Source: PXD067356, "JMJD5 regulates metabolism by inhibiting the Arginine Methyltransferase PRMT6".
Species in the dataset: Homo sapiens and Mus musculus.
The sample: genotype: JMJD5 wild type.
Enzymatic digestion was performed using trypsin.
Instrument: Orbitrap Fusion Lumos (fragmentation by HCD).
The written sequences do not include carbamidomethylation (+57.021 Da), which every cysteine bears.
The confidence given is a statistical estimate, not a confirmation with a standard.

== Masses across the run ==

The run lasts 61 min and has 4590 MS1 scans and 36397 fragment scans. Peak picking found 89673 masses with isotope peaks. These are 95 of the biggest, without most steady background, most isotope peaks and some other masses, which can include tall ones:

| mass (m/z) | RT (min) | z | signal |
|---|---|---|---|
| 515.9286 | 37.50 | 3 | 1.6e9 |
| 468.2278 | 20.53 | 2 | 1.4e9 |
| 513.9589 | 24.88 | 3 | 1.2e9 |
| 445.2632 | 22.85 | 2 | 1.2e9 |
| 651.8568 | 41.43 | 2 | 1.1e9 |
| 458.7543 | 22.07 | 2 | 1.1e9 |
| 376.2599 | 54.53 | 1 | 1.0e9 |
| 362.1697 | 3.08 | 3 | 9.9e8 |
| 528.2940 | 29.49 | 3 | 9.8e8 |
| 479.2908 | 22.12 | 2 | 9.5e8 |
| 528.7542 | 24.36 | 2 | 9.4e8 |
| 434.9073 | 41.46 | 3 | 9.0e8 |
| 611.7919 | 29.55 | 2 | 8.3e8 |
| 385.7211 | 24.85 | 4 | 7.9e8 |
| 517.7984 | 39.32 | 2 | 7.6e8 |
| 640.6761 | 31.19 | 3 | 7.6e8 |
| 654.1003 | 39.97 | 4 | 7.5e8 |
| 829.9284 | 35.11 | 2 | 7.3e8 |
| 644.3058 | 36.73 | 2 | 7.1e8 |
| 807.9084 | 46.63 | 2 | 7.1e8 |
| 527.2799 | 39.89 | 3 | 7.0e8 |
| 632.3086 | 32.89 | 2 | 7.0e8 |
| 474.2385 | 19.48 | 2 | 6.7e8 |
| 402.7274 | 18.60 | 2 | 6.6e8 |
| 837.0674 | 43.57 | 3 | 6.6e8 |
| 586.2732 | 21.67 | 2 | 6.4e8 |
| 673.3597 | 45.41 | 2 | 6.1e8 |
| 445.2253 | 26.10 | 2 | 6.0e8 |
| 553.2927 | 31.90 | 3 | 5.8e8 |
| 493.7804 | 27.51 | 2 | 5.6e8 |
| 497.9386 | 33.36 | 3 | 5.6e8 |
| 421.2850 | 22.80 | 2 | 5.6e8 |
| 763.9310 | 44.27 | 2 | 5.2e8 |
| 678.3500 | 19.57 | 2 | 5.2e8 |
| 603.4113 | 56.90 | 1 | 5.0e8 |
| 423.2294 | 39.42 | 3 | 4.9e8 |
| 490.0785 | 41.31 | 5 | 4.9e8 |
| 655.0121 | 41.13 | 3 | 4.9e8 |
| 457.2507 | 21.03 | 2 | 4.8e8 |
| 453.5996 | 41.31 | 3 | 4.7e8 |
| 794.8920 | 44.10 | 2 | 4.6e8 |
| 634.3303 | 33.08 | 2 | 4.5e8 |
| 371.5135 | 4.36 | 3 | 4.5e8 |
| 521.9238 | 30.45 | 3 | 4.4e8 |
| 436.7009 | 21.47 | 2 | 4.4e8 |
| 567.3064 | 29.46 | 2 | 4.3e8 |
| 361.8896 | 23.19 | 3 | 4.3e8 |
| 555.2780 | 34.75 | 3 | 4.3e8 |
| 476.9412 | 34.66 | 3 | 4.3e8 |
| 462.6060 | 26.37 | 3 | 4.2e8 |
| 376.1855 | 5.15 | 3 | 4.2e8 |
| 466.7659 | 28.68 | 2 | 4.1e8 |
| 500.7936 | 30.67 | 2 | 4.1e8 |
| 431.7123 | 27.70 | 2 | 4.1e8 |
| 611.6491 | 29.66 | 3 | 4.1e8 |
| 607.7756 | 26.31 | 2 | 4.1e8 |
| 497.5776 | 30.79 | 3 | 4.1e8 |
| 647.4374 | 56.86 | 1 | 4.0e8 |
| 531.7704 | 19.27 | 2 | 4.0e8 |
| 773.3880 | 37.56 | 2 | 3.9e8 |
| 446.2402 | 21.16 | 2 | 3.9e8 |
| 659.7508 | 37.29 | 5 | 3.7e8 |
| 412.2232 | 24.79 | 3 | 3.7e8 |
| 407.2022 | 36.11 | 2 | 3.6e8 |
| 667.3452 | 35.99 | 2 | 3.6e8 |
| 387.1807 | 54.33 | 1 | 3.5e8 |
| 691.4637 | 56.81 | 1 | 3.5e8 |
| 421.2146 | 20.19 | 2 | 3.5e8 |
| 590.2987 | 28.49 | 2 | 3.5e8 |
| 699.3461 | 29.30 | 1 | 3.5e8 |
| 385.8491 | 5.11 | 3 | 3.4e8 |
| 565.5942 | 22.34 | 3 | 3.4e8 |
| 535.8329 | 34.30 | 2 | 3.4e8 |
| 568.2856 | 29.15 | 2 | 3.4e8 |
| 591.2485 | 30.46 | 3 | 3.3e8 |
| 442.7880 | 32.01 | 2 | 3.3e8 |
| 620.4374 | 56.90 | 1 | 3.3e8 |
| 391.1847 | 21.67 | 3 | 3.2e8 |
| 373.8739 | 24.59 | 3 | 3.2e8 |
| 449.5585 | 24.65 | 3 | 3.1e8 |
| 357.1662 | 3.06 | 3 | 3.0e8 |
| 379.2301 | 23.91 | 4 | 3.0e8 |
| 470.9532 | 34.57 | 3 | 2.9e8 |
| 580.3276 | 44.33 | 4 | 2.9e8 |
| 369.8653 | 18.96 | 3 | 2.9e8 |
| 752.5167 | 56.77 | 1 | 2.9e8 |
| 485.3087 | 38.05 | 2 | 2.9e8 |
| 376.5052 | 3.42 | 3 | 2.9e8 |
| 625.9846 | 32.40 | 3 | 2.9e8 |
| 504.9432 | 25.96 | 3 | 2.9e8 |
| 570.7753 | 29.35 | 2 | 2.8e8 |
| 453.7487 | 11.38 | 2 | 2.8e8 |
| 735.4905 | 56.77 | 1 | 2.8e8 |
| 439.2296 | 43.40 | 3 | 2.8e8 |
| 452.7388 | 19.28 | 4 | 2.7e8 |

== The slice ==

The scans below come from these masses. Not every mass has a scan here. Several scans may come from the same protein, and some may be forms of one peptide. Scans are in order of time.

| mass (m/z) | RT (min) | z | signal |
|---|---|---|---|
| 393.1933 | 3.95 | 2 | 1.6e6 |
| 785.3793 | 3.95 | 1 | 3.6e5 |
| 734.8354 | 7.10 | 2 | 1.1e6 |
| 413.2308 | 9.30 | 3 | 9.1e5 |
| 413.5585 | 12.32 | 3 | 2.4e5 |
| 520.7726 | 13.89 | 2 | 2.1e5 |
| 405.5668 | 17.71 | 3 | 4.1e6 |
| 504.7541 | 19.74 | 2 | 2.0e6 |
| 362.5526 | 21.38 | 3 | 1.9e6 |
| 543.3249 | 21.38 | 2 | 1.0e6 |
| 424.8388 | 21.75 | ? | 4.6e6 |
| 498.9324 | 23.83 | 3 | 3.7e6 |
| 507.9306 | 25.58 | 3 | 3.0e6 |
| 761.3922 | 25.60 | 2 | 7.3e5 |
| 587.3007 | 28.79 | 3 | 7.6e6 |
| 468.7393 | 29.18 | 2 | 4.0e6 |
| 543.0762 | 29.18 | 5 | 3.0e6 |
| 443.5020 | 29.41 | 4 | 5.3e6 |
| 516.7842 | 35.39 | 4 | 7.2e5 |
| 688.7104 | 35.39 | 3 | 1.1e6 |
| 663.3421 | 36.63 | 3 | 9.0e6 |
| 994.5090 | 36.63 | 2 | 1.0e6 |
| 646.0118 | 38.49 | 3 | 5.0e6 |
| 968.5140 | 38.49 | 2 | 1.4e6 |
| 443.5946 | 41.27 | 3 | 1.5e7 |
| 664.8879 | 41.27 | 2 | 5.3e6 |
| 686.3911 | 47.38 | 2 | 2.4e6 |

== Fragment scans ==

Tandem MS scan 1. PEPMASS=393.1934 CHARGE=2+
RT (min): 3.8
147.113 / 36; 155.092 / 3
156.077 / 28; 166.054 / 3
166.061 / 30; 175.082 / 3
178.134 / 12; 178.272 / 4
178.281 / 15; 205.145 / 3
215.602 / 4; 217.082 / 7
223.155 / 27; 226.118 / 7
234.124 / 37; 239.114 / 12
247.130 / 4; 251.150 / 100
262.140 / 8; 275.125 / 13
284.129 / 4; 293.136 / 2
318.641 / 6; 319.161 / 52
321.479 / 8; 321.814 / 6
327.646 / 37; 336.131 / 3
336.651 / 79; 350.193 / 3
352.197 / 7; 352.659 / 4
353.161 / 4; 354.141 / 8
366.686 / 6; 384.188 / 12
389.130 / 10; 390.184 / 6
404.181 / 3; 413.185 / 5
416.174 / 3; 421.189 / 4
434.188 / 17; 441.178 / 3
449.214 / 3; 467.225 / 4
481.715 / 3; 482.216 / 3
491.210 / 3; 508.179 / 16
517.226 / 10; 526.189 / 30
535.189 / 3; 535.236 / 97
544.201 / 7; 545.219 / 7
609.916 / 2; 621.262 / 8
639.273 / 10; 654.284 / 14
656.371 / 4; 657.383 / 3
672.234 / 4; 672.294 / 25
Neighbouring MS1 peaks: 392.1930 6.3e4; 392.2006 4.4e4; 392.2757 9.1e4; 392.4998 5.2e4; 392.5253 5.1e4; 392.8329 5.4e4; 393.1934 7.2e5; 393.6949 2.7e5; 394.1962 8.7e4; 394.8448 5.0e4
Rank 1: LHTDGDK
Confidence in the match: 0.99
Also possible: none in contention
Source protein: Complement component 1 Q subcomponent-binding protein, mitochondrial (C1QBP, Q07021)
Peak annotations: 147.11 y1+ +K; 262.14 y2+ +D; 319.16 y3+ +G; 434.19 y4+ +D; 535.24 y5+ +T; 672.29 y6+ +H; 336.65 y6++; 251.15 b2+ +LH; 352.20 b3+ +T; 467.23 b4+ +D; 639.27 b6+ +GD; 416.17 y4-H2O+; 517.23 y5-H2O+; 654.28 y6-H2O+; 327.65 y6-H2O++; 449.21 b4-H2O+; 621.26 b6-H2O+; 223.16 a2+; 384.19 prec-H2O++; 217.08 int(TD); 239.11 int(HT); 336.13 int(HTD-H2O); 354.14 int(HTD); 389.13 int(TDGD)

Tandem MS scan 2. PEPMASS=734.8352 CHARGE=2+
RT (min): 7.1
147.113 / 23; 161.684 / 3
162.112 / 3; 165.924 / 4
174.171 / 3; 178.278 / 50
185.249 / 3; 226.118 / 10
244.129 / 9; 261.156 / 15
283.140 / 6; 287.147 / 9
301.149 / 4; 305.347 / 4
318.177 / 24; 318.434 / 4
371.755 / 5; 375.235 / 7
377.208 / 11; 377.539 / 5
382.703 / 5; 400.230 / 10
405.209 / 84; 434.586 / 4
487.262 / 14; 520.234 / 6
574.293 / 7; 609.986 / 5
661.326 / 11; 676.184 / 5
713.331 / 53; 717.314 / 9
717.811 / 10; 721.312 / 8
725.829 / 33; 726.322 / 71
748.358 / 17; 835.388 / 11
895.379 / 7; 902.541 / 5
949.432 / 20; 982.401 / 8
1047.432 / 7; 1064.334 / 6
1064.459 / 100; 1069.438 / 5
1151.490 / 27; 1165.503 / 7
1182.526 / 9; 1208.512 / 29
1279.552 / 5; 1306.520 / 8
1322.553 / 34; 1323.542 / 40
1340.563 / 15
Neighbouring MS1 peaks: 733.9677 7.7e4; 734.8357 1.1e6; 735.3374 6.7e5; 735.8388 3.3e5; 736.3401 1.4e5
Rank 1: no reliable match

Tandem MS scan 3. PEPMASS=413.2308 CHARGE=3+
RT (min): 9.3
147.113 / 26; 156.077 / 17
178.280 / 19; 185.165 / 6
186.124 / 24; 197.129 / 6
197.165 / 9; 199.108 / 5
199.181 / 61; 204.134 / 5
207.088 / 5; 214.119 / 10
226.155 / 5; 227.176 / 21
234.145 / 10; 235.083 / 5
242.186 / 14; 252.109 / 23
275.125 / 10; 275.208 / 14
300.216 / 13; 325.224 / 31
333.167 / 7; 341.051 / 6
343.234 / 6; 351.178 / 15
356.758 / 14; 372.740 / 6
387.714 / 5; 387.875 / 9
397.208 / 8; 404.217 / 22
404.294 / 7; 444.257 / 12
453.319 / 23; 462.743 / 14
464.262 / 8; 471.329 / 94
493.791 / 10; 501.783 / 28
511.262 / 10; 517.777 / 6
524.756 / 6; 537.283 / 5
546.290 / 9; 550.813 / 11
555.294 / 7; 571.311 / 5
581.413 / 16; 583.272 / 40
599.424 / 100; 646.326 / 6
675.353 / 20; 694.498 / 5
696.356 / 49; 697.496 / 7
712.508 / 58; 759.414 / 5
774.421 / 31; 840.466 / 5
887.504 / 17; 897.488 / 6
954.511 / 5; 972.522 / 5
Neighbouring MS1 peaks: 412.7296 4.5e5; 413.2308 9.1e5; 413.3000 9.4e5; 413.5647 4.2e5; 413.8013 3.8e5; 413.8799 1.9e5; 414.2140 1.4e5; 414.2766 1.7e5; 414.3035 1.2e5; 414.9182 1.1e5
Rank 1: HNVIVGRNGSGK
Confidence in the match: 0.99
Also possible: none in contention
Source protein: Structural maintenance of chromosomes protein 3 (SMC3, Q9UQE7)
Peak annotations: 147.11 y1+ +K; 204.13 y2+ +G; 675.35 y7+; 774.42 y8+ +V; 387.71 y8++; 887.50 y9+ +I; 444.26 y9++; 493.79 y10++ +V; 550.81 y11++ +N; 252.11 b2+ +HN; 351.18 b3+ +V; 464.26 b4+ +I; 517.78 b10++; 546.29 b11++ +G; 186.12 y2-H2O+; 235.08 b2-NH3+; 333.17 b3-H2O+; 537.28 b11-H2O++

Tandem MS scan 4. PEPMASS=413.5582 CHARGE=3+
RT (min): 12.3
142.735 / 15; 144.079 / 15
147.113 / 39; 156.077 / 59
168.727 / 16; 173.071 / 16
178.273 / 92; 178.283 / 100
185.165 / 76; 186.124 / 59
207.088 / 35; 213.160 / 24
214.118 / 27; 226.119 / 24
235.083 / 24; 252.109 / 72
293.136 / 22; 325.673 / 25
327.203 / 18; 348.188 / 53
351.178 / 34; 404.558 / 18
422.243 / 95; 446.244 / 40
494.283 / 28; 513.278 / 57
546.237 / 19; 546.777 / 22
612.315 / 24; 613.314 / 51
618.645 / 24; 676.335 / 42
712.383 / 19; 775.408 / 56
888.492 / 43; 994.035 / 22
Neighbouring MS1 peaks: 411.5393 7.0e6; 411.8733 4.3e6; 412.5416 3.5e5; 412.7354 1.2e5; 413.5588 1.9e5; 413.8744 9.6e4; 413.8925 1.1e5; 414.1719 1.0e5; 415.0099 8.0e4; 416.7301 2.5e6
Relative to scan 3, the neutral mass is about 0.98 Da heavier. Recurring here: that scan's b2+, b3+ and y1+. Moved by the same mass, divided by the ion's charge: scan 3's b11++ to 546.78, y7+ to 676.34, y8+ to 775.41, y9+ to 888.49, y10++ to 494.28.
Rank 1: HNVIVGRN[+0.9840]GSGK
Confidence in the match: 0.98
Also possible: none in contention
Source protein: Structural maintenance of chromosomes protein 3 (SMC3, Q9UQE7)
Peak annotations: 147.11 y1+ +K; 348.19 y4+ +GSG; 676.34 y7+ +GRN[+0.9840]; 775.41 y8+ +V; 888.49 y9+ +I; 494.28 y10++ +V; 252.11 b2+ +HN; 351.18 b3+ +V; 446.24 b8++; 546.78 b11++ +GSG; 186.12 y2-H2O+; 235.08 b2-NH3+; 327.20 int(NVI)

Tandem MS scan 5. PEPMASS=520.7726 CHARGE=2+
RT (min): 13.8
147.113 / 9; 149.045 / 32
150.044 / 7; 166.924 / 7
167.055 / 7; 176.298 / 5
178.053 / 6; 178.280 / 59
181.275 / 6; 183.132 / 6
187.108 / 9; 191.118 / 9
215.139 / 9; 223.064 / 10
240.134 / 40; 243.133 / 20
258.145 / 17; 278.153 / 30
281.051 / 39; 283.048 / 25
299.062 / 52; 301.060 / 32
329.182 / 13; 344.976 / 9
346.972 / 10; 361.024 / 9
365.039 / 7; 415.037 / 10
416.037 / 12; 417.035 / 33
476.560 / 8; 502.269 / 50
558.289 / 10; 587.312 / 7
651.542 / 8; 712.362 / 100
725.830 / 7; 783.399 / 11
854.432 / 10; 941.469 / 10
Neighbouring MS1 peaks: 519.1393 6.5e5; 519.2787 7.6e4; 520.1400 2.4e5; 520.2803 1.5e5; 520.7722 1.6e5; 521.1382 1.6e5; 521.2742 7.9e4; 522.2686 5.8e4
Rank 1: VSAAPGPADQK
Confidence in the match: 0.99
Also possible: none in contention
Source protein: Centrosome-associated protein ALMS1 (ALMS1, Q8TCU4)
Peak annotations: 147.11 y1+ +K; 558.29 y5+; 712.36 y7+ +PG; 783.40 y8+ +A; 854.43 y9+ +A; 941.47 y10+ +S; 187.11 b2+ +VS; 258.15 b3+ +A; 329.18 b4+ +A; 240.13 b3-H2O+

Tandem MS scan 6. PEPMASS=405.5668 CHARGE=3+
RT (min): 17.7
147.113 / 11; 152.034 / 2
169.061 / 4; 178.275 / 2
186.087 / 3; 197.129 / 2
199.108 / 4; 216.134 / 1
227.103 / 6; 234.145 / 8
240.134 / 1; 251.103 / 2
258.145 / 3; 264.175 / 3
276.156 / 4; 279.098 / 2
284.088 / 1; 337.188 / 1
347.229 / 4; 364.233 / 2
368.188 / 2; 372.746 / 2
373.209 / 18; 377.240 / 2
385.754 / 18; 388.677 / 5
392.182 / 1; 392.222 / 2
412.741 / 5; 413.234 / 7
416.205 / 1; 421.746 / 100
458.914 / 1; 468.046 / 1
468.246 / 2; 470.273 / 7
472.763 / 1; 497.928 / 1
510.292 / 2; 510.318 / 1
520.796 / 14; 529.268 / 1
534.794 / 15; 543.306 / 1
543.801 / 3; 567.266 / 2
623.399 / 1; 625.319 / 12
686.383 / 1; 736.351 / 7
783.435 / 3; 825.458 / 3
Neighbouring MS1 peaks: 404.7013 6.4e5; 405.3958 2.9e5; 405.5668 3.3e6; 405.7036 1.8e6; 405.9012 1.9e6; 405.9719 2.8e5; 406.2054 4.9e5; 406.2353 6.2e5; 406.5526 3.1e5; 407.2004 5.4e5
Rank 1: RLTRISDPEK
Confidence in the match: 0.99
Also possible: none in contention
Source protein: ATP-dependent RNA helicase DHX8 (DHX8, Q14562)
Peak annotations: 147.11 y1+ +K; 276.16 y2+ +E; 373.21 y3+ +P; 264.18 b4++; 364.23 b6++ +IS; 421.75 b7++ +D; 470.27 b8++ +P; 534.79 b9++ +E; 258.15 y2-H2O+; 520.80 y9-H2O++; 510.32 b4-NH3+; 623.40 b5-NH3+; 825.46 b7-NH3+; 412.74 b7-H2O++; 413.23 b7-NH3++; 199.11 int(PE-CO); 227.10 int(PE)

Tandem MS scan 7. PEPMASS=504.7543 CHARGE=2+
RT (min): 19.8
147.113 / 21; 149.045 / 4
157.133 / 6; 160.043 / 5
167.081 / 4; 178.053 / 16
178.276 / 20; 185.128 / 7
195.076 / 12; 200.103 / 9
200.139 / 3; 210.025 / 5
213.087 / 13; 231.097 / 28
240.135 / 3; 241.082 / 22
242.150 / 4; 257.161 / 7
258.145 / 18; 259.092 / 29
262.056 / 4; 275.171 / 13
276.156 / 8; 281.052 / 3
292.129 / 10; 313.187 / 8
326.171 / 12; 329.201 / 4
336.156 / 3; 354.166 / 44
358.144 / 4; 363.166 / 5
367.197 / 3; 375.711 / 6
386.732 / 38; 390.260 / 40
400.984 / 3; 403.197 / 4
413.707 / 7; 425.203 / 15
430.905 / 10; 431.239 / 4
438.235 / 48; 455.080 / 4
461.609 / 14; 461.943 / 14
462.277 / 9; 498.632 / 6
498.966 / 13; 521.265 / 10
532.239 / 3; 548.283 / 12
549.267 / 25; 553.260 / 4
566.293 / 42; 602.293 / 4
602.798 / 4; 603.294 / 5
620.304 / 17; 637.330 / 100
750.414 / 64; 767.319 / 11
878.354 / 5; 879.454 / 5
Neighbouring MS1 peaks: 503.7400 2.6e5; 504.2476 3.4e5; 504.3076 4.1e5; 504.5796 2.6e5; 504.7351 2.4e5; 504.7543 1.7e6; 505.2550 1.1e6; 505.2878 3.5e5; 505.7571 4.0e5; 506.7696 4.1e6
Rank 1: EELAQYQK
Confidence in the match: 0.99
Also possible: none in contention
Source protein: Structural maintenance of chromosomes protein 3 (SMC3, Q9UQE7)
Peak annotations: 147.11 y1+ +K; 275.17 y2+ +Q; 438.24 y3+ +Y; 566.29 y4+ +Q; 637.33 y5+ +A; 750.41 y6+ +L; 375.71 y6++; 879.45 y7+ +E; 259.09 b2+ +EE; 257.16 y2-H2O+; 258.15 y2-NH3+; 548.28 y4-H2O+; 549.27 y4-NH3+; 620.30 y5-NH3+; 367.20 y6-NH3++; 241.08 b2-H2O+; 354.17 b3-H2O+; 425.20 b4-H2O+; 553.26 b5-H2O+; 231.10 a2+; 157.13 int(LA-CO); 185.13 int(LA); 200.10 int(AQ); 292.13 int(QY); 313.19 int(LAQ); 363.17 int(AQY)

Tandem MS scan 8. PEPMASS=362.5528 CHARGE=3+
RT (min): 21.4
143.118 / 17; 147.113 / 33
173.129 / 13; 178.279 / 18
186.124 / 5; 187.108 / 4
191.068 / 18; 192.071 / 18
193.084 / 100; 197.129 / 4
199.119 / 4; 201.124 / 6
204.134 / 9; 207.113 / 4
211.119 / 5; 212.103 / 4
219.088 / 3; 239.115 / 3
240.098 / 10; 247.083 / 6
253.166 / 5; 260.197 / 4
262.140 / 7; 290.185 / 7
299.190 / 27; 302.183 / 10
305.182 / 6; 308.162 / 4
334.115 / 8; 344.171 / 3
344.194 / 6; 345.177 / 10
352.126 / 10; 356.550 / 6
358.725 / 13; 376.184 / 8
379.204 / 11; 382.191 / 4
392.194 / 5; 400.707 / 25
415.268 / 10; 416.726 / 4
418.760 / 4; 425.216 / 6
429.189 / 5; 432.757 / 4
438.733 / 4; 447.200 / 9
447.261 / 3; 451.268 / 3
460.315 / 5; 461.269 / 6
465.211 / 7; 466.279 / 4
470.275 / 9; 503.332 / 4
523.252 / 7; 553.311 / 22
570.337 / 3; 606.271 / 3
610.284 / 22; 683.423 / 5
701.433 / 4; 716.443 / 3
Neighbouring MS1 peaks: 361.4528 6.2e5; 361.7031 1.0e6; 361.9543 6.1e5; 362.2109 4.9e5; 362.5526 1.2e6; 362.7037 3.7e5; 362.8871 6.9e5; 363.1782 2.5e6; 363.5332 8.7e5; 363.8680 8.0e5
Rank 1: QQLLRAATGK
Confidence in the match: 0.99
Also possible: none in contention
Source protein: Structural maintenance of chromosomes protein 3 (SMC3, Q9UQE7)
Peak annotations: 147.11 y1+ +K; 204.13 y2+ +G; 305.18 y3+ +T; 447.26 y5+ +AA; 302.18 y6++ +R; 716.44 y7+ +L; 358.73 y7++; 415.27 y8++ +L; 470.28 b9++; 186.12 y2-H2O+; 187.11 y2-NH3+; 239.12 b2-H2O+; 240.10 b2-NH3+; 432.76 b8-H2O++; 461.27 b9-H2O++; 356.55 prec-H2O+++

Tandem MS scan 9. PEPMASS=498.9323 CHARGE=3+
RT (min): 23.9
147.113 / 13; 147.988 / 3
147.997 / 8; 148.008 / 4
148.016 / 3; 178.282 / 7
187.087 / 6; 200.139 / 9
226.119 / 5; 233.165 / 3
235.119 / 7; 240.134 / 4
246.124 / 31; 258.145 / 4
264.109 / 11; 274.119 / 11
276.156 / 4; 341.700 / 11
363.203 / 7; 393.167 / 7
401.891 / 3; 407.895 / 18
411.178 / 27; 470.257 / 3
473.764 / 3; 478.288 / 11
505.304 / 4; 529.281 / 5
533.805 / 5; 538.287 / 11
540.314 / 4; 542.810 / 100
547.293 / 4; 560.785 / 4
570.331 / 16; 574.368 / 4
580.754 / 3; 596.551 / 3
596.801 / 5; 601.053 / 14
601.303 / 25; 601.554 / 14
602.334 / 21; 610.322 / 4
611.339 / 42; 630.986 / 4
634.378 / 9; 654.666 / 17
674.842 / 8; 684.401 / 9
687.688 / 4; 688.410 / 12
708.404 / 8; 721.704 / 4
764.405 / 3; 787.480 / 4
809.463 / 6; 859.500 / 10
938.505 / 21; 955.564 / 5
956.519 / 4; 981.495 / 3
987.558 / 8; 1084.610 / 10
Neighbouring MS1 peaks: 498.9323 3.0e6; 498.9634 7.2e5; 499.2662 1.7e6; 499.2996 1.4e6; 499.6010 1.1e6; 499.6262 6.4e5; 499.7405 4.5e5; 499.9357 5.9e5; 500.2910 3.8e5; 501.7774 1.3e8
Rank 1: SWHPQTLRNVEK
Confidence in the match: 0.99
Also possible: none in contention
Source protein: Pre-mRNA-splicing factor CWC25 homolog (CWC25, Q9NXE8)
Peak annotations: 147.11 y1+ +K; 276.16 y2+ +E; 859.50 y7+; 987.56 y8+ +Q; 1084.61 y9+ +P; 542.81 y9++; 611.34 y10++ +H; 407.90 y10+++; 274.12 b2+ +SW; 411.18 b3+ +H; 560.79 b9++; 610.32 b10++ +V; 674.84 b11++ +E; 258.15 y2-H2O+; 533.81 y9-H2O++; 602.33 y10-H2O++; 393.17 b3-H2O+; 246.12 a2+; 226.12 int(PQ); 235.12 int(HP)
Probably co-isolated: NLKPSPAVNLRTGK/3 at m/z 498.96, with 540.31 b5+; 574.37 y5+; 688.41 y6+; 708.40 b7+; 787.48 y7+; 955.56 y9+

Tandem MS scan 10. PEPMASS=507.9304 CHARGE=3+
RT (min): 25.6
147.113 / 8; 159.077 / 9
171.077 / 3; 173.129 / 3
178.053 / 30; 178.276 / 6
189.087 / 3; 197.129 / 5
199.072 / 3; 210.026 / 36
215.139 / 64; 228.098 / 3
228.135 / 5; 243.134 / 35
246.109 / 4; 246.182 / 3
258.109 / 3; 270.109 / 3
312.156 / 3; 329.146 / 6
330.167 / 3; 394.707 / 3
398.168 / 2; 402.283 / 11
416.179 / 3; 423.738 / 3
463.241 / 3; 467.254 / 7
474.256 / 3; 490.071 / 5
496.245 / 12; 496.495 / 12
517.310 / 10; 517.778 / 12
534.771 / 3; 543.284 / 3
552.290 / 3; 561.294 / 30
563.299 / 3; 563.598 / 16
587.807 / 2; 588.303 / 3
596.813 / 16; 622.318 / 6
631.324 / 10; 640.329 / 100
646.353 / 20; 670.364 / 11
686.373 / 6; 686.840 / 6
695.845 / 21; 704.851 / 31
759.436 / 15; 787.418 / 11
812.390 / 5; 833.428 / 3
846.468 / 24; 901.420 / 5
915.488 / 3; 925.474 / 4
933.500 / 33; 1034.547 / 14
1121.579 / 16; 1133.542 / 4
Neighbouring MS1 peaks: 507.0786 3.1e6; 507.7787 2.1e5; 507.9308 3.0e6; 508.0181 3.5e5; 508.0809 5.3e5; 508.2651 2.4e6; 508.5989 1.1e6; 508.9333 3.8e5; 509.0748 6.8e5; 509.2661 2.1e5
Rank 1: LESASTSSLEDRVK
Confidence in the match: 0.99
Also possible: none in contention
Source protein: Pre-mRNA-splicing factor CWC25 homolog (CWC25, Q9NXE8)
Peak annotations: 147.11 y1+ +K; 246.18 y2+ +V; 402.28 y3+ +R; 517.31 y4+ +D; 646.35 y5+ +E; 759.44 y6+ +L; 846.47 y7+ +S; 423.74 y7++; 933.50 y8+ +S; 467.25 y8++; 1034.55 y9+ +T; 517.78 y9++; 1121.58 y10+ +S; 561.29 y10++; 596.81 y11++ +A; 640.33 y12++ +S; 704.85 y13++ +E; 243.13 b2+ +LE; 330.17 b3+ +S; 915.49 y8-H2O+; 552.29 y10-H2O++; 587.81 y11-H2O++; 588.30 y11-NH3++; 631.32 y12-H2O++; 695.85 y13-H2O++; 312.16 b3-H2O+; 215.14 a2+; 159.08 int(SA); 171.08 int(ST-H2O); 189.09 int(ST); 228.10 int(SAS-H2O); 246.11 int(SAS)
Probably co-isolated: LARASGNYATVISHNPETK/4 at m/z 508.02, with 474.26 y4+; 670.36 b7+; 812.39 y7+; 833.43 b8+; 925.47 y8+

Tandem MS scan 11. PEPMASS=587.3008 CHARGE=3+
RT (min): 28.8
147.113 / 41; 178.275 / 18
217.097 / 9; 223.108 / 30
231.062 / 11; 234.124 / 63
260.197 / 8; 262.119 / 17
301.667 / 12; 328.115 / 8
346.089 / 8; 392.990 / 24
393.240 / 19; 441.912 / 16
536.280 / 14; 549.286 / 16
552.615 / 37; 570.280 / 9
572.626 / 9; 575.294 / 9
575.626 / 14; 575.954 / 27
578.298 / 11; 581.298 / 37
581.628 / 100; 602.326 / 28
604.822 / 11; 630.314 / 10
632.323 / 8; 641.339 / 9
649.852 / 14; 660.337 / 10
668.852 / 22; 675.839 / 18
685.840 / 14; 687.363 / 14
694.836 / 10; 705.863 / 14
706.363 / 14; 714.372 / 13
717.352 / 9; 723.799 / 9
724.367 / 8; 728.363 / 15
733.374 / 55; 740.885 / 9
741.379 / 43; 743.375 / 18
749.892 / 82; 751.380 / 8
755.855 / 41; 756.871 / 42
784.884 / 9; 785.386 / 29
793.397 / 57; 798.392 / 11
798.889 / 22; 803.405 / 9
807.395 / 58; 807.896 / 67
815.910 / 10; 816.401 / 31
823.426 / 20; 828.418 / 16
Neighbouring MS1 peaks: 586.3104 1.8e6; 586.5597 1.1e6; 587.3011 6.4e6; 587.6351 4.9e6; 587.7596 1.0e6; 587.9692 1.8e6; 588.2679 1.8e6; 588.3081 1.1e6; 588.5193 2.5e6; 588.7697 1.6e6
Rank 1: NFAELARRGYYNGTK
Confidence in the match: 0.99
Also possible: none in contention
Source protein: Peptidyl-prolyl cis-trans isomerase-like 1 (PPIL1, Q9Y3C6)
Peak annotations: 147.11 y1+ +K; 649.85 y11++; 714.37 y12++ +E; 749.89 y13++ +A; 823.43 y14++ +F; 549.29 y14+++; 262.12 b2+ +NF; 728.36 b12++; 756.87 b13++ +G; 807.40 b14++ +T; 641.34 y11-NH3++; 705.86 y12-NH3++; 740.89 y13-H2O++; 741.38 y13-NH3++; 798.39 b14-H2O++; 798.89 b14-NH3++; 234.12 a2+; 581.30 prec-H2O+++; 581.63 prec-NH3+++; 706.36 y12-NH3++ iso1; 807.90 b14++ iso1

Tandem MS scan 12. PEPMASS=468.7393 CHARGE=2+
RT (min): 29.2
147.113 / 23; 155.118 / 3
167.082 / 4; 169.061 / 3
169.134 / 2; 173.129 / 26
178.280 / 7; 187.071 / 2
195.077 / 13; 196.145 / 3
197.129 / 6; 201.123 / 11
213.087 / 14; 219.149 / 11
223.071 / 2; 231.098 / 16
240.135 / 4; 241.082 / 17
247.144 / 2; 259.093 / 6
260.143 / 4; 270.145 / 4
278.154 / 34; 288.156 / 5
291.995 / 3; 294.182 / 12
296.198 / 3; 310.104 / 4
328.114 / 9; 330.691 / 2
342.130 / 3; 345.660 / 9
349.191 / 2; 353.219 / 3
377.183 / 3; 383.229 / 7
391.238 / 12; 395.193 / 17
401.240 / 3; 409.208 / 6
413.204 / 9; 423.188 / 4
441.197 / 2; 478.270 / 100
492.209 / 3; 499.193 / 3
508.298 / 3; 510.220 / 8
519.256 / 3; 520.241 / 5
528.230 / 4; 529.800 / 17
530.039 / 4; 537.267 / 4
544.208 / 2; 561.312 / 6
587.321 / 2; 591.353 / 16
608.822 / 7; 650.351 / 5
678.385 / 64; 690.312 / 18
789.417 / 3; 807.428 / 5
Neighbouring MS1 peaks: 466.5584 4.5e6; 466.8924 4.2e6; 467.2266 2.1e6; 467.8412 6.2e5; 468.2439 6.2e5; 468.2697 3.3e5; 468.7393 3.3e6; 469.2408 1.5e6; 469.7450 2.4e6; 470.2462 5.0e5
Rank 1: EESISLMK
Confidence in the match: 0.99
Also possible: none in contention
Source protein: Structural maintenance of chromosomes protein 3 (SMC3, Q9UQE7)
Peak annotations: 147.11 y1+ +K; 278.15 y2+ +M; 391.24 y3+ +L; 478.27 y4+ +S; 591.35 y5+ +I; 678.39 y6+ +S; 807.43 y7+ +E; 259.09 b2+ +EE; 260.14 y2-H2O+; 330.69 y6-H2O++; 789.42 y7-H2O+; 241.08 b2-H2O+; 328.11 b3-H2O+; 441.20 b4-H2O+; 528.23 b5-H2O+; 231.10 a2+; 173.13 int(SI-CO); 201.12 int(SI); 270.15 int(SIS-H2O); 288.16 int(SIS); 401.24 int(SISL)

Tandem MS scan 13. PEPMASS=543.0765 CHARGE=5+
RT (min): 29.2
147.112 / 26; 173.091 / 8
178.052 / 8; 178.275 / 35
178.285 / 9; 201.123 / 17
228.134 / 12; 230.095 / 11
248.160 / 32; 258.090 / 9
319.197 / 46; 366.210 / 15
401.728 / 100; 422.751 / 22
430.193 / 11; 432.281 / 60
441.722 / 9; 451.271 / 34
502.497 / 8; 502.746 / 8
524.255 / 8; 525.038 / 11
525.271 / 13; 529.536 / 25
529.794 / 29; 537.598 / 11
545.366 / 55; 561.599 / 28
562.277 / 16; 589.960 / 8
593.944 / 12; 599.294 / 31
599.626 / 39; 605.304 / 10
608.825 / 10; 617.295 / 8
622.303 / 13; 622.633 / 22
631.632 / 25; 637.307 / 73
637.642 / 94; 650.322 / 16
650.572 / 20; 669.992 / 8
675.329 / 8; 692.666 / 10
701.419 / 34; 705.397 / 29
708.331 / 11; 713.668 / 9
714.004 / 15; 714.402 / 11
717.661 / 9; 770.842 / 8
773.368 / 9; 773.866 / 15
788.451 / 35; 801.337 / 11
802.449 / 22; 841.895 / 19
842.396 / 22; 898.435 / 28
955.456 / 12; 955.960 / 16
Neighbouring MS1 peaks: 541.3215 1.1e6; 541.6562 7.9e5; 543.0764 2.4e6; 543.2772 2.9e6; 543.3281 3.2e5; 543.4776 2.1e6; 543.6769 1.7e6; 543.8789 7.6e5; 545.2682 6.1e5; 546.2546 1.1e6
Rank 1: INHEGEVNRARYMPQNPCIIATK
Confidence in the match: 0.90
Also possible: none in contention
Source protein: Histone-binding protein RBBP4 (RBBP4, Q09028)
Peak annotations: 147.11 y1+ +K; 248.16 y2+ +T; 319.20 y3+ +A; 432.28 y4+ +I; 545.37 y5+ +I; 705.40 y6+ +C; 802.45 y7+ +P; 401.73 y7++; 228.13 b2+ +IN; 524.26 b13+++; 898.44 b15++ +PQ; 599.29 b15+++; 955.46 b16++ +N; 637.31 b16+++; 599.63 b15+++ iso1; 637.64 b16+++ iso1; 955.96 b16++ iso1

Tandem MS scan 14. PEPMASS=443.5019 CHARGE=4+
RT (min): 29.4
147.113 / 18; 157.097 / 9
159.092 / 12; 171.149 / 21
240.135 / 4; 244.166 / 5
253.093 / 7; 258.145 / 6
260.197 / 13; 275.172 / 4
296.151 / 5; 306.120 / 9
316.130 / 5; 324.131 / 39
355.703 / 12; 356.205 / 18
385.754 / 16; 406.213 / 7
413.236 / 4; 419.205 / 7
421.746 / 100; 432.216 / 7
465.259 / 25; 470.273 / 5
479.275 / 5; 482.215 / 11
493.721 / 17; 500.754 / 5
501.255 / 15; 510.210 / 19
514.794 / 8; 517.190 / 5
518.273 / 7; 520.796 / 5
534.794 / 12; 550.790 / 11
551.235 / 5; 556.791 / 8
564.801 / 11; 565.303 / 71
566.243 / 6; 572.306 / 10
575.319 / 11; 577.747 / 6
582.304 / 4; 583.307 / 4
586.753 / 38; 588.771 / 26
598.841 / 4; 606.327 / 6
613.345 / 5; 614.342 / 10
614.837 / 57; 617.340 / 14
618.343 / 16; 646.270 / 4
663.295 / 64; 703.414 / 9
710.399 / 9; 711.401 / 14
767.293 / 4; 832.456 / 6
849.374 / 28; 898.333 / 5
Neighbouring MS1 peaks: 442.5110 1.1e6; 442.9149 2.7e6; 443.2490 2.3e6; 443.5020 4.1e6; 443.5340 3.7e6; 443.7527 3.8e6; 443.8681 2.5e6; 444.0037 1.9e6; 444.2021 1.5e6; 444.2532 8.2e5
Relative to scan 6, this peptide measures about 556.30 Da heavier. The peaks in common include scan 6's b7++, b8++, b9++ and y1+. Shifted by that mass: that scan's y2+ to 832.46 (y6+ here).
Rank 1: RLTRISDPEKWEIK
Confidence in the match: 0.90
Also possible: none in contention
Source protein: ATP-dependent RNA helicase DHX8 (DHX8, Q14562)
Peak annotations: 147.11 y1+ +K; 260.20 y2+ +I; 575.32 y4+ +WE; 703.41 y5+ +K; 832.46 y6+ +E; 465.26 y7++ +P; 421.75 b7++; 470.27 b8++ +P; 534.79 b9++ +E; 598.84 b10++ +K; 413.24 b7-NH3++; 159.09 imm(W)
Probably co-isolated: GVADHWPCMQK/3 at m/z 443.53, with 157.10 b2+; 275.17 y2+; 406.21 y3+; 566.24 y4+; 663.30 y5+; 849.37 y6+

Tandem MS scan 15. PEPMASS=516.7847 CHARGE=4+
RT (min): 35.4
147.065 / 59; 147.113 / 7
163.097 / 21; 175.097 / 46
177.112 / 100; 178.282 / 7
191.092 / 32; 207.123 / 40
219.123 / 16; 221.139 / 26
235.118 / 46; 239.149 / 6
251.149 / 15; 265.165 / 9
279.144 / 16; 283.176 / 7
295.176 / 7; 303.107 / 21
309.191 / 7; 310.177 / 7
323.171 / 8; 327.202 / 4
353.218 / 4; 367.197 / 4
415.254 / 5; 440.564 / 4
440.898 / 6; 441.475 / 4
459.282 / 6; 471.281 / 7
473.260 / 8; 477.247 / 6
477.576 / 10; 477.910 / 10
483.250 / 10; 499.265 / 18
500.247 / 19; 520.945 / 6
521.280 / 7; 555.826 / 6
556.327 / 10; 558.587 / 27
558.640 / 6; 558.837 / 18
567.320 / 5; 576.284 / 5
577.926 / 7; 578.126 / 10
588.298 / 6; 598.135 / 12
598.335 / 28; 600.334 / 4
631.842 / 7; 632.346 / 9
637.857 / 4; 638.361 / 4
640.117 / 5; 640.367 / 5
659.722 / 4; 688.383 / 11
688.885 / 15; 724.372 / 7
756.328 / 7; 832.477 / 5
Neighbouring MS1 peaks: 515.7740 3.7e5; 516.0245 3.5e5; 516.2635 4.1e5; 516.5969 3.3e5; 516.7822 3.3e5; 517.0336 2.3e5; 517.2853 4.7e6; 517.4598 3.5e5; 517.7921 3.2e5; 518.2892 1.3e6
Rank 1: KTQMSILEQRESLPIYK
Confidence in the match: 0.90
Also possible: none in contention
Source protein: ATP-dependent RNA helicase DHX8 (DHX8, Q14562)
Peak annotations: 147.11 y1+ +K; 310.18 y2+ +Y; 567.32 y9++; 631.84 y10++ +E; 688.38 y11++ +L; 576.28 b5+; 477.91 b12+++; 521.28 b9-H2O++; 632.35 y10++ iso1; 688.89 y11++ iso1

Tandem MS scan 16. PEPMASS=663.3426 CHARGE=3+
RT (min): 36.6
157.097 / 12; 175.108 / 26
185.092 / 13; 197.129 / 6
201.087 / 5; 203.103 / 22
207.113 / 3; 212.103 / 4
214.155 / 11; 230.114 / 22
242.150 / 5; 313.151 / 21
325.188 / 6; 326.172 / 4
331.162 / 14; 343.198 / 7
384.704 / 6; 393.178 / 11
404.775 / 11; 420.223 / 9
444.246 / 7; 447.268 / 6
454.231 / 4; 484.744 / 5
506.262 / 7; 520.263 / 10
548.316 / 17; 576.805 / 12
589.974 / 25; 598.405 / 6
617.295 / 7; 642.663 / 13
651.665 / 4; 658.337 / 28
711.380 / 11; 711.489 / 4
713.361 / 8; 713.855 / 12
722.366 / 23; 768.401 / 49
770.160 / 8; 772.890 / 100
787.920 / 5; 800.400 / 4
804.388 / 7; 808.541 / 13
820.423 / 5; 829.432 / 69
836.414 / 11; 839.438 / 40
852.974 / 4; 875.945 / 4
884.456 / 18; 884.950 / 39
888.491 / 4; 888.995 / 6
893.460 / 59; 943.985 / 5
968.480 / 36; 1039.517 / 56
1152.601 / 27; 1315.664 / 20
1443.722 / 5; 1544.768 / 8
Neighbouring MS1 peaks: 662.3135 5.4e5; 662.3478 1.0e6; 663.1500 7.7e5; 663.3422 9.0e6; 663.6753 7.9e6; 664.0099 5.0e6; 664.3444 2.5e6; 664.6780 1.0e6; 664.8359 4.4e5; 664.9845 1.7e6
Rank 1: TTQITQYLAEAGYTSRGK
Confidence in the match: 0.99
Also possible: none in contention
Source protein: ATP-dependent RNA helicase DHX8 (DHX8, Q14562)
Peak annotations: 447.27 y4+; 548.32 y5+ +T; 711.38 y6+ +Y; 768.40 y7+ +G; 384.70 y7++; 839.44 y8+ +A; 420.22 y8++; 968.48 y9+ +E; 484.74 y9++; 1039.52 y10+ +A; 520.26 y10++; 1152.60 y11+ +L; 576.81 y11++; 1315.66 y12+ +Y; 658.34 y12++; 1443.72 y13+ +Q; 722.37 y13++; 1544.77 y14+ +T; 772.89 y14++; 829.43 y15++ +I; 893.46 y16++ +Q; 943.99 y17++ +T; 203.10 b2+ +TT; 331.16 b3+ +Q; 444.25 b4+ +I; 836.41 b7+ +TQY; 713.36 y13-H2O++; 713.86 y13-NH3++; 820.42 y15-H2O++; 884.46 y16-H2O++; 884.95 y16-NH3++; 185.09 b2-H2O+; 313.15 b3-H2O+; 175.11 a2+; 201.09 int(AE); 212.10 int(TQ-H2O); 214.16 int(QI-CO); 230.11 int(TQ); 242.15 int(QI); 325.19 int(TQI-H2O); 343.20 int(TQI); 393.18 int(TQY); 506.26 int(ITQY)

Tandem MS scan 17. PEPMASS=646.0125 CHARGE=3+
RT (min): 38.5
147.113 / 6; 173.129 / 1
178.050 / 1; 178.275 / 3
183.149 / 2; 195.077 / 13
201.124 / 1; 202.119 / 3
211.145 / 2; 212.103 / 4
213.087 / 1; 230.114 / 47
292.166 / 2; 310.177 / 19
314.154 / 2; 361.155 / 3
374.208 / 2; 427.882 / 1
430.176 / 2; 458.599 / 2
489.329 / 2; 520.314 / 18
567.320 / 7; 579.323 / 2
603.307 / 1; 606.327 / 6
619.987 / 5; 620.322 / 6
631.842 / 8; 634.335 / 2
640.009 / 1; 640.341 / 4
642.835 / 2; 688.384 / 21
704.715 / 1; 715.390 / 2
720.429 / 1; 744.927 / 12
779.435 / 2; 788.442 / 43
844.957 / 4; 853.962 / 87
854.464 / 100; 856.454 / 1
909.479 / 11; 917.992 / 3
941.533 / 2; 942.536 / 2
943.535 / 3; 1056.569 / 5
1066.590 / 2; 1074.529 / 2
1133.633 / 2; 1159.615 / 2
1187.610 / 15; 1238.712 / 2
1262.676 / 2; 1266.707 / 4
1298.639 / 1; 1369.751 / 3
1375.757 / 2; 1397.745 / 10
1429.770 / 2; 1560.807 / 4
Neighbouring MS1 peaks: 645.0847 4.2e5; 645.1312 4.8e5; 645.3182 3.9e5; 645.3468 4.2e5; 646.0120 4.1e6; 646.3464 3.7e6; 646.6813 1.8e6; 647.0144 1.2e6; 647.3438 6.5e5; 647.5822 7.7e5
Relative to scan 15, the neutral mass is about 128.09 Da lighter. Shared peaks include that scan's y1+, y2+, y9++, y10++ and y11++.
Rank 1: TQMSILEQRESLPIYK
Confidence in the match: 0.99
Also possible: none in contention
Source protein: ATP-dependent RNA helicase DHX8 (DHX8, Q14562)
Peak annotations: 147.11 y1+ +K; 310.18 y2+ +Y; 520.31 y4+ +PI; 720.43 y6+ +SL; 1133.63 y9+ +QRE; 567.32 y9++; 1262.68 y10+ +E; 631.84 y10++; 1375.76 y11+ +L; 688.38 y11++; 744.93 y12++ +I; 788.44 y13++ +S; 853.96 y14++ +M; 917.99 y15++ +Q; 230.11 b2+ +TQ; 361.16 b3+ +M; 292.17 y2-H2O+; 779.44 y13-H2O++; 844.96 y14-H2O++; 909.48 y15-NH3++; 212.10 b2-H2O+; 213.09 b2-NH3+; 430.18 b4-H2O+; 202.12 a2+; 640.01 prec-H2O+++; 640.34 prec-NH3+++; 173.13 int(SI-CO); 183.15 int(LP-CO); 201.12 int(SI); 211.15 int(LP); 374.21 int(PIY); 854.46 y14++ iso1

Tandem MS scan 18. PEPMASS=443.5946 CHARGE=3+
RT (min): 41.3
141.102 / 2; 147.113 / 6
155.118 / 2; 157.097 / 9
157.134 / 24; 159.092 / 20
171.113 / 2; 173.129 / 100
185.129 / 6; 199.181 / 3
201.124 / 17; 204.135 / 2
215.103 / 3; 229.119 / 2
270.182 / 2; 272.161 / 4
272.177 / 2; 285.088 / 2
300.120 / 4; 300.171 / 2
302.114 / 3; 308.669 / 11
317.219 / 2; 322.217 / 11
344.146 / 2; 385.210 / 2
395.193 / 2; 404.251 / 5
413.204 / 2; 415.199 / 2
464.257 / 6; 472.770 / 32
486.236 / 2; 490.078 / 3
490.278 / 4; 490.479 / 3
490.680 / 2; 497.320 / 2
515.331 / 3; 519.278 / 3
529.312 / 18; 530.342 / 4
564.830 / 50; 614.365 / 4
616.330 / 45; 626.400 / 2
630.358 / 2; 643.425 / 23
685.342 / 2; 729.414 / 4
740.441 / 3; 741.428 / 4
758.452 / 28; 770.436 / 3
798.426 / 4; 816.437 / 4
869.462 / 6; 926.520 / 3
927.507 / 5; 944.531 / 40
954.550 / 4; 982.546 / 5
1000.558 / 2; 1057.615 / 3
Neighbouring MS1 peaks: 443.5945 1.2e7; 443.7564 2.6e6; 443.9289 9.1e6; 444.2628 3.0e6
Rank 1: TVALWDLRNLK
Confidence in the match: 0.99
Also possible: none in contention
Source protein: Histone-binding protein RBBP4 (RBBP4, Q09028) (or a close relative)
Peak annotations: 147.11 y1+ +K; 530.34 y4+ +RNL; 643.43 y5+ +L; 322.22 y5++; 758.45 y6+ +D; 944.53 y7+ +W; 472.77 y7++; 1057.62 y8+ +L; 529.31 y8++; 564.83 y9++ +A; 614.37 y10++ +V; 201.12 b2+ +TV; 272.16 b3+ +A; 626.40 y5-NH3+; 740.44 y6-H2O+; 741.43 y6-NH3+; 926.52 y7-H2O+; 927.51 y7-NH3+; 464.26 y7-NH3++; 173.13 a2+; 157.13 int(AL-CO); 171.11 int(VA); 185.13 int(AL); 229.12 int(DL); 272.18 int(LW-CO); 300.17 int(LW); 302.11 int(WD); 415.20 int(LWD); 486.24 int(ALWD); 497.32 int(LRNL); 159.09 imm(W)

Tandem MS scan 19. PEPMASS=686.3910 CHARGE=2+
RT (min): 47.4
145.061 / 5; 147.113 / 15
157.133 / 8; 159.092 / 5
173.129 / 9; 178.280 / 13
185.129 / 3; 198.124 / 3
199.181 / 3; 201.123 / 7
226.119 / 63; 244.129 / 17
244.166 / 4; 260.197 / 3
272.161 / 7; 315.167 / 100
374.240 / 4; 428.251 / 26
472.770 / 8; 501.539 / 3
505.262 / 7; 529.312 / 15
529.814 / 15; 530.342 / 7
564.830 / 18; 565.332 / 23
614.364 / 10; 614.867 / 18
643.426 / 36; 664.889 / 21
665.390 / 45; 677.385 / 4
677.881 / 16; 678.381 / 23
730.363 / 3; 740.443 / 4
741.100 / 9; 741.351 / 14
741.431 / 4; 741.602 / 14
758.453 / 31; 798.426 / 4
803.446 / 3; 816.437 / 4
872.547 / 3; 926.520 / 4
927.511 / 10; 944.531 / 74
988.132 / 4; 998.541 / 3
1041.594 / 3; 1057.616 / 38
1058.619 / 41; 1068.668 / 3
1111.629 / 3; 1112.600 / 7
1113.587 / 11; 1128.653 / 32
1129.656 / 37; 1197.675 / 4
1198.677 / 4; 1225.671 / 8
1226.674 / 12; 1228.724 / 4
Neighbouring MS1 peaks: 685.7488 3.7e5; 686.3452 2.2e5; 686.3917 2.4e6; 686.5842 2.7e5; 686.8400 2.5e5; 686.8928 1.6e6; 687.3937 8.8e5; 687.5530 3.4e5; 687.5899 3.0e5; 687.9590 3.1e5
Against scan 18, the neutral mass is about 43.01 Da heavier. The peaks in common include that scan's y5+, y6+, y7+, y7++, y8+, y8++, y9++ and y10++. Moved by the same mass: that scan's b2+ to 244.13, b3+ to 315.17.
Rank 1: [+43.0058]-TVALWDLRNLK
Confidence in the match: 0.90
Also possible: none in contention
Source protein: Histone-binding protein RBBP4 (RBBP4, Q09028) (or a close relative)
Peak annotations: 147.11 y1+ +K; 260.20 y2+ +L; 374.24 y3+ +N; 530.34 y4+ +R; 643.43 y5+ +L; 758.45 y6+ +D; 944.53 y7+ +W; 472.77 y7++; 1057.62 y8+ +L; 529.31 y8++; 1128.65 y9+ +A; 564.83 y9++; 614.36 y10++ +V; 145.06 b1+ +[+43.0058]-T; 244.13 b2+ +V; 315.17 b3+ +A; 428.25 b4+ +L; 998.54 b8+; 1225.67 b10+ +NL; 740.44 y6-H2O+; 741.43 y6-NH3+; 926.52 y7-H2O+; 927.51 y7-NH3+; 1111.63 y9-NH3+; 226.12 b2-H2O+; 1197.68 a10+; 677.39 prec-H2O++; 677.88 prec-NH3++; 157.13 int(AL-CO); 185.13 int(AL); 159.09 imm(W); 529.81 y8++ iso1; 565.33 y9++ iso1; 678.38 prec-NH3++ iso1; 1058.62 y8+ iso1; 1129.66 y9+ iso1; 1198.68 a10+ iso1; 1226.67 b10+ iso1

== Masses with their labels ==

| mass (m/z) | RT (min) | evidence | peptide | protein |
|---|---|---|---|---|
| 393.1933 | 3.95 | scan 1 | LHTDGDK | C1QBP |
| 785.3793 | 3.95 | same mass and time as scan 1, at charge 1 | LHTDGDK | C1QBP |
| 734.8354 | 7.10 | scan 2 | unknown | - |
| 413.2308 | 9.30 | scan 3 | HNVIVGRNGSGK | SMC3 |
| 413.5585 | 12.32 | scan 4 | HNVIVGRN[+0.9840]GSGK | SMC3 |
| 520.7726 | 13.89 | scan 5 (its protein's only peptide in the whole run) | VSAAPGPADQK | ALMS1 (rests on one peptide) |
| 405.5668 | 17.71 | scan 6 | RLTRISDPEK | DHX8 |
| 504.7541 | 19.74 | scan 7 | EELAQYQK | SMC3 |
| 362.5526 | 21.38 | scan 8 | QQLLRAATGK | SMC3 |
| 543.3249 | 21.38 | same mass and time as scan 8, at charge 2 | QQLLRAATGK | SMC3 |
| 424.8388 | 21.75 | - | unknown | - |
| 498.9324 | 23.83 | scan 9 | SWHPQTLRNVEK | CWC25 |
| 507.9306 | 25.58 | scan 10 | LESASTSSLEDRVK | CWC25 |
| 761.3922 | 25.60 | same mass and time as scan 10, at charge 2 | LESASTSSLEDRVK | CWC25 |
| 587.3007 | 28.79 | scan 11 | NFAELARRGYYNGTK | PPIL1 |
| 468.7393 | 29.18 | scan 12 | EESISLMK | SMC3 |
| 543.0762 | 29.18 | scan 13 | INHEGEVNRARYMPQNPCIIATK | RBBP4 |
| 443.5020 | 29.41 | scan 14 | RLTRISDPEKWEIK | DHX8 |
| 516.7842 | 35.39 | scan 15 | KTQMSILEQRESLPIYK | DHX8 |
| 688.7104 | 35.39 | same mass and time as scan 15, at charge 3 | KTQMSILEQRESLPIYK | DHX8 |
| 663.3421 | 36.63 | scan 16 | TTQITQYLAEAGYTSRGK | DHX8 |
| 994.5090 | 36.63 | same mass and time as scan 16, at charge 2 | TTQITQYLAEAGYTSRGK | DHX8 |
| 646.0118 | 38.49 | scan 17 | TQMSILEQRESLPIYK | DHX8 |
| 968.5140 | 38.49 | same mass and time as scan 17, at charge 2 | TQMSILEQRESLPIYK | DHX8 |
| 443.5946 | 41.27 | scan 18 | TVALWDLRNLK | RBBP4 (or a close relative) |
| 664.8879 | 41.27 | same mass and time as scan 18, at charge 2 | TVALWDLRNLK | RBBP4 (or a close relative) |
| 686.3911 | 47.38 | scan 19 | [+43.0058]-TVALWDLRNLK | RBBP4 (or a close relative) |

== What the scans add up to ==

- Scans 3, 4, 7, 8 and 12: 4 peptides of Structural maintenance of chromosomes protein 3 (SMC3, Q9UQE7). These scans cover residues 27-38, 173-180, 208-215 and 494-503 of its 1217 residues.
- Scans 6, 14, 15, 16 and 17: 5 peptides of ATP-dependent RNA helicase DHX8 (DHX8, Q14562). These scans cover residues 390-403, 553-569 and 595-612 of its 1220 residues.
- Scans 9 and 10: 2 peptides of Pre-mRNA-splicing factor CWC25 homolog (CWC25, Q9NXE8). These scans cover residues 11-22 and 392-405 of its 425 residues.
- Scans 13, 18 and 19: 2 peptides of Histone-binding protein RBBP4 (RBBP4, Q09028). These scans cover residues 121-143 and 297-307 of its 425 residues. 1 of the peptides could also come from a close relative.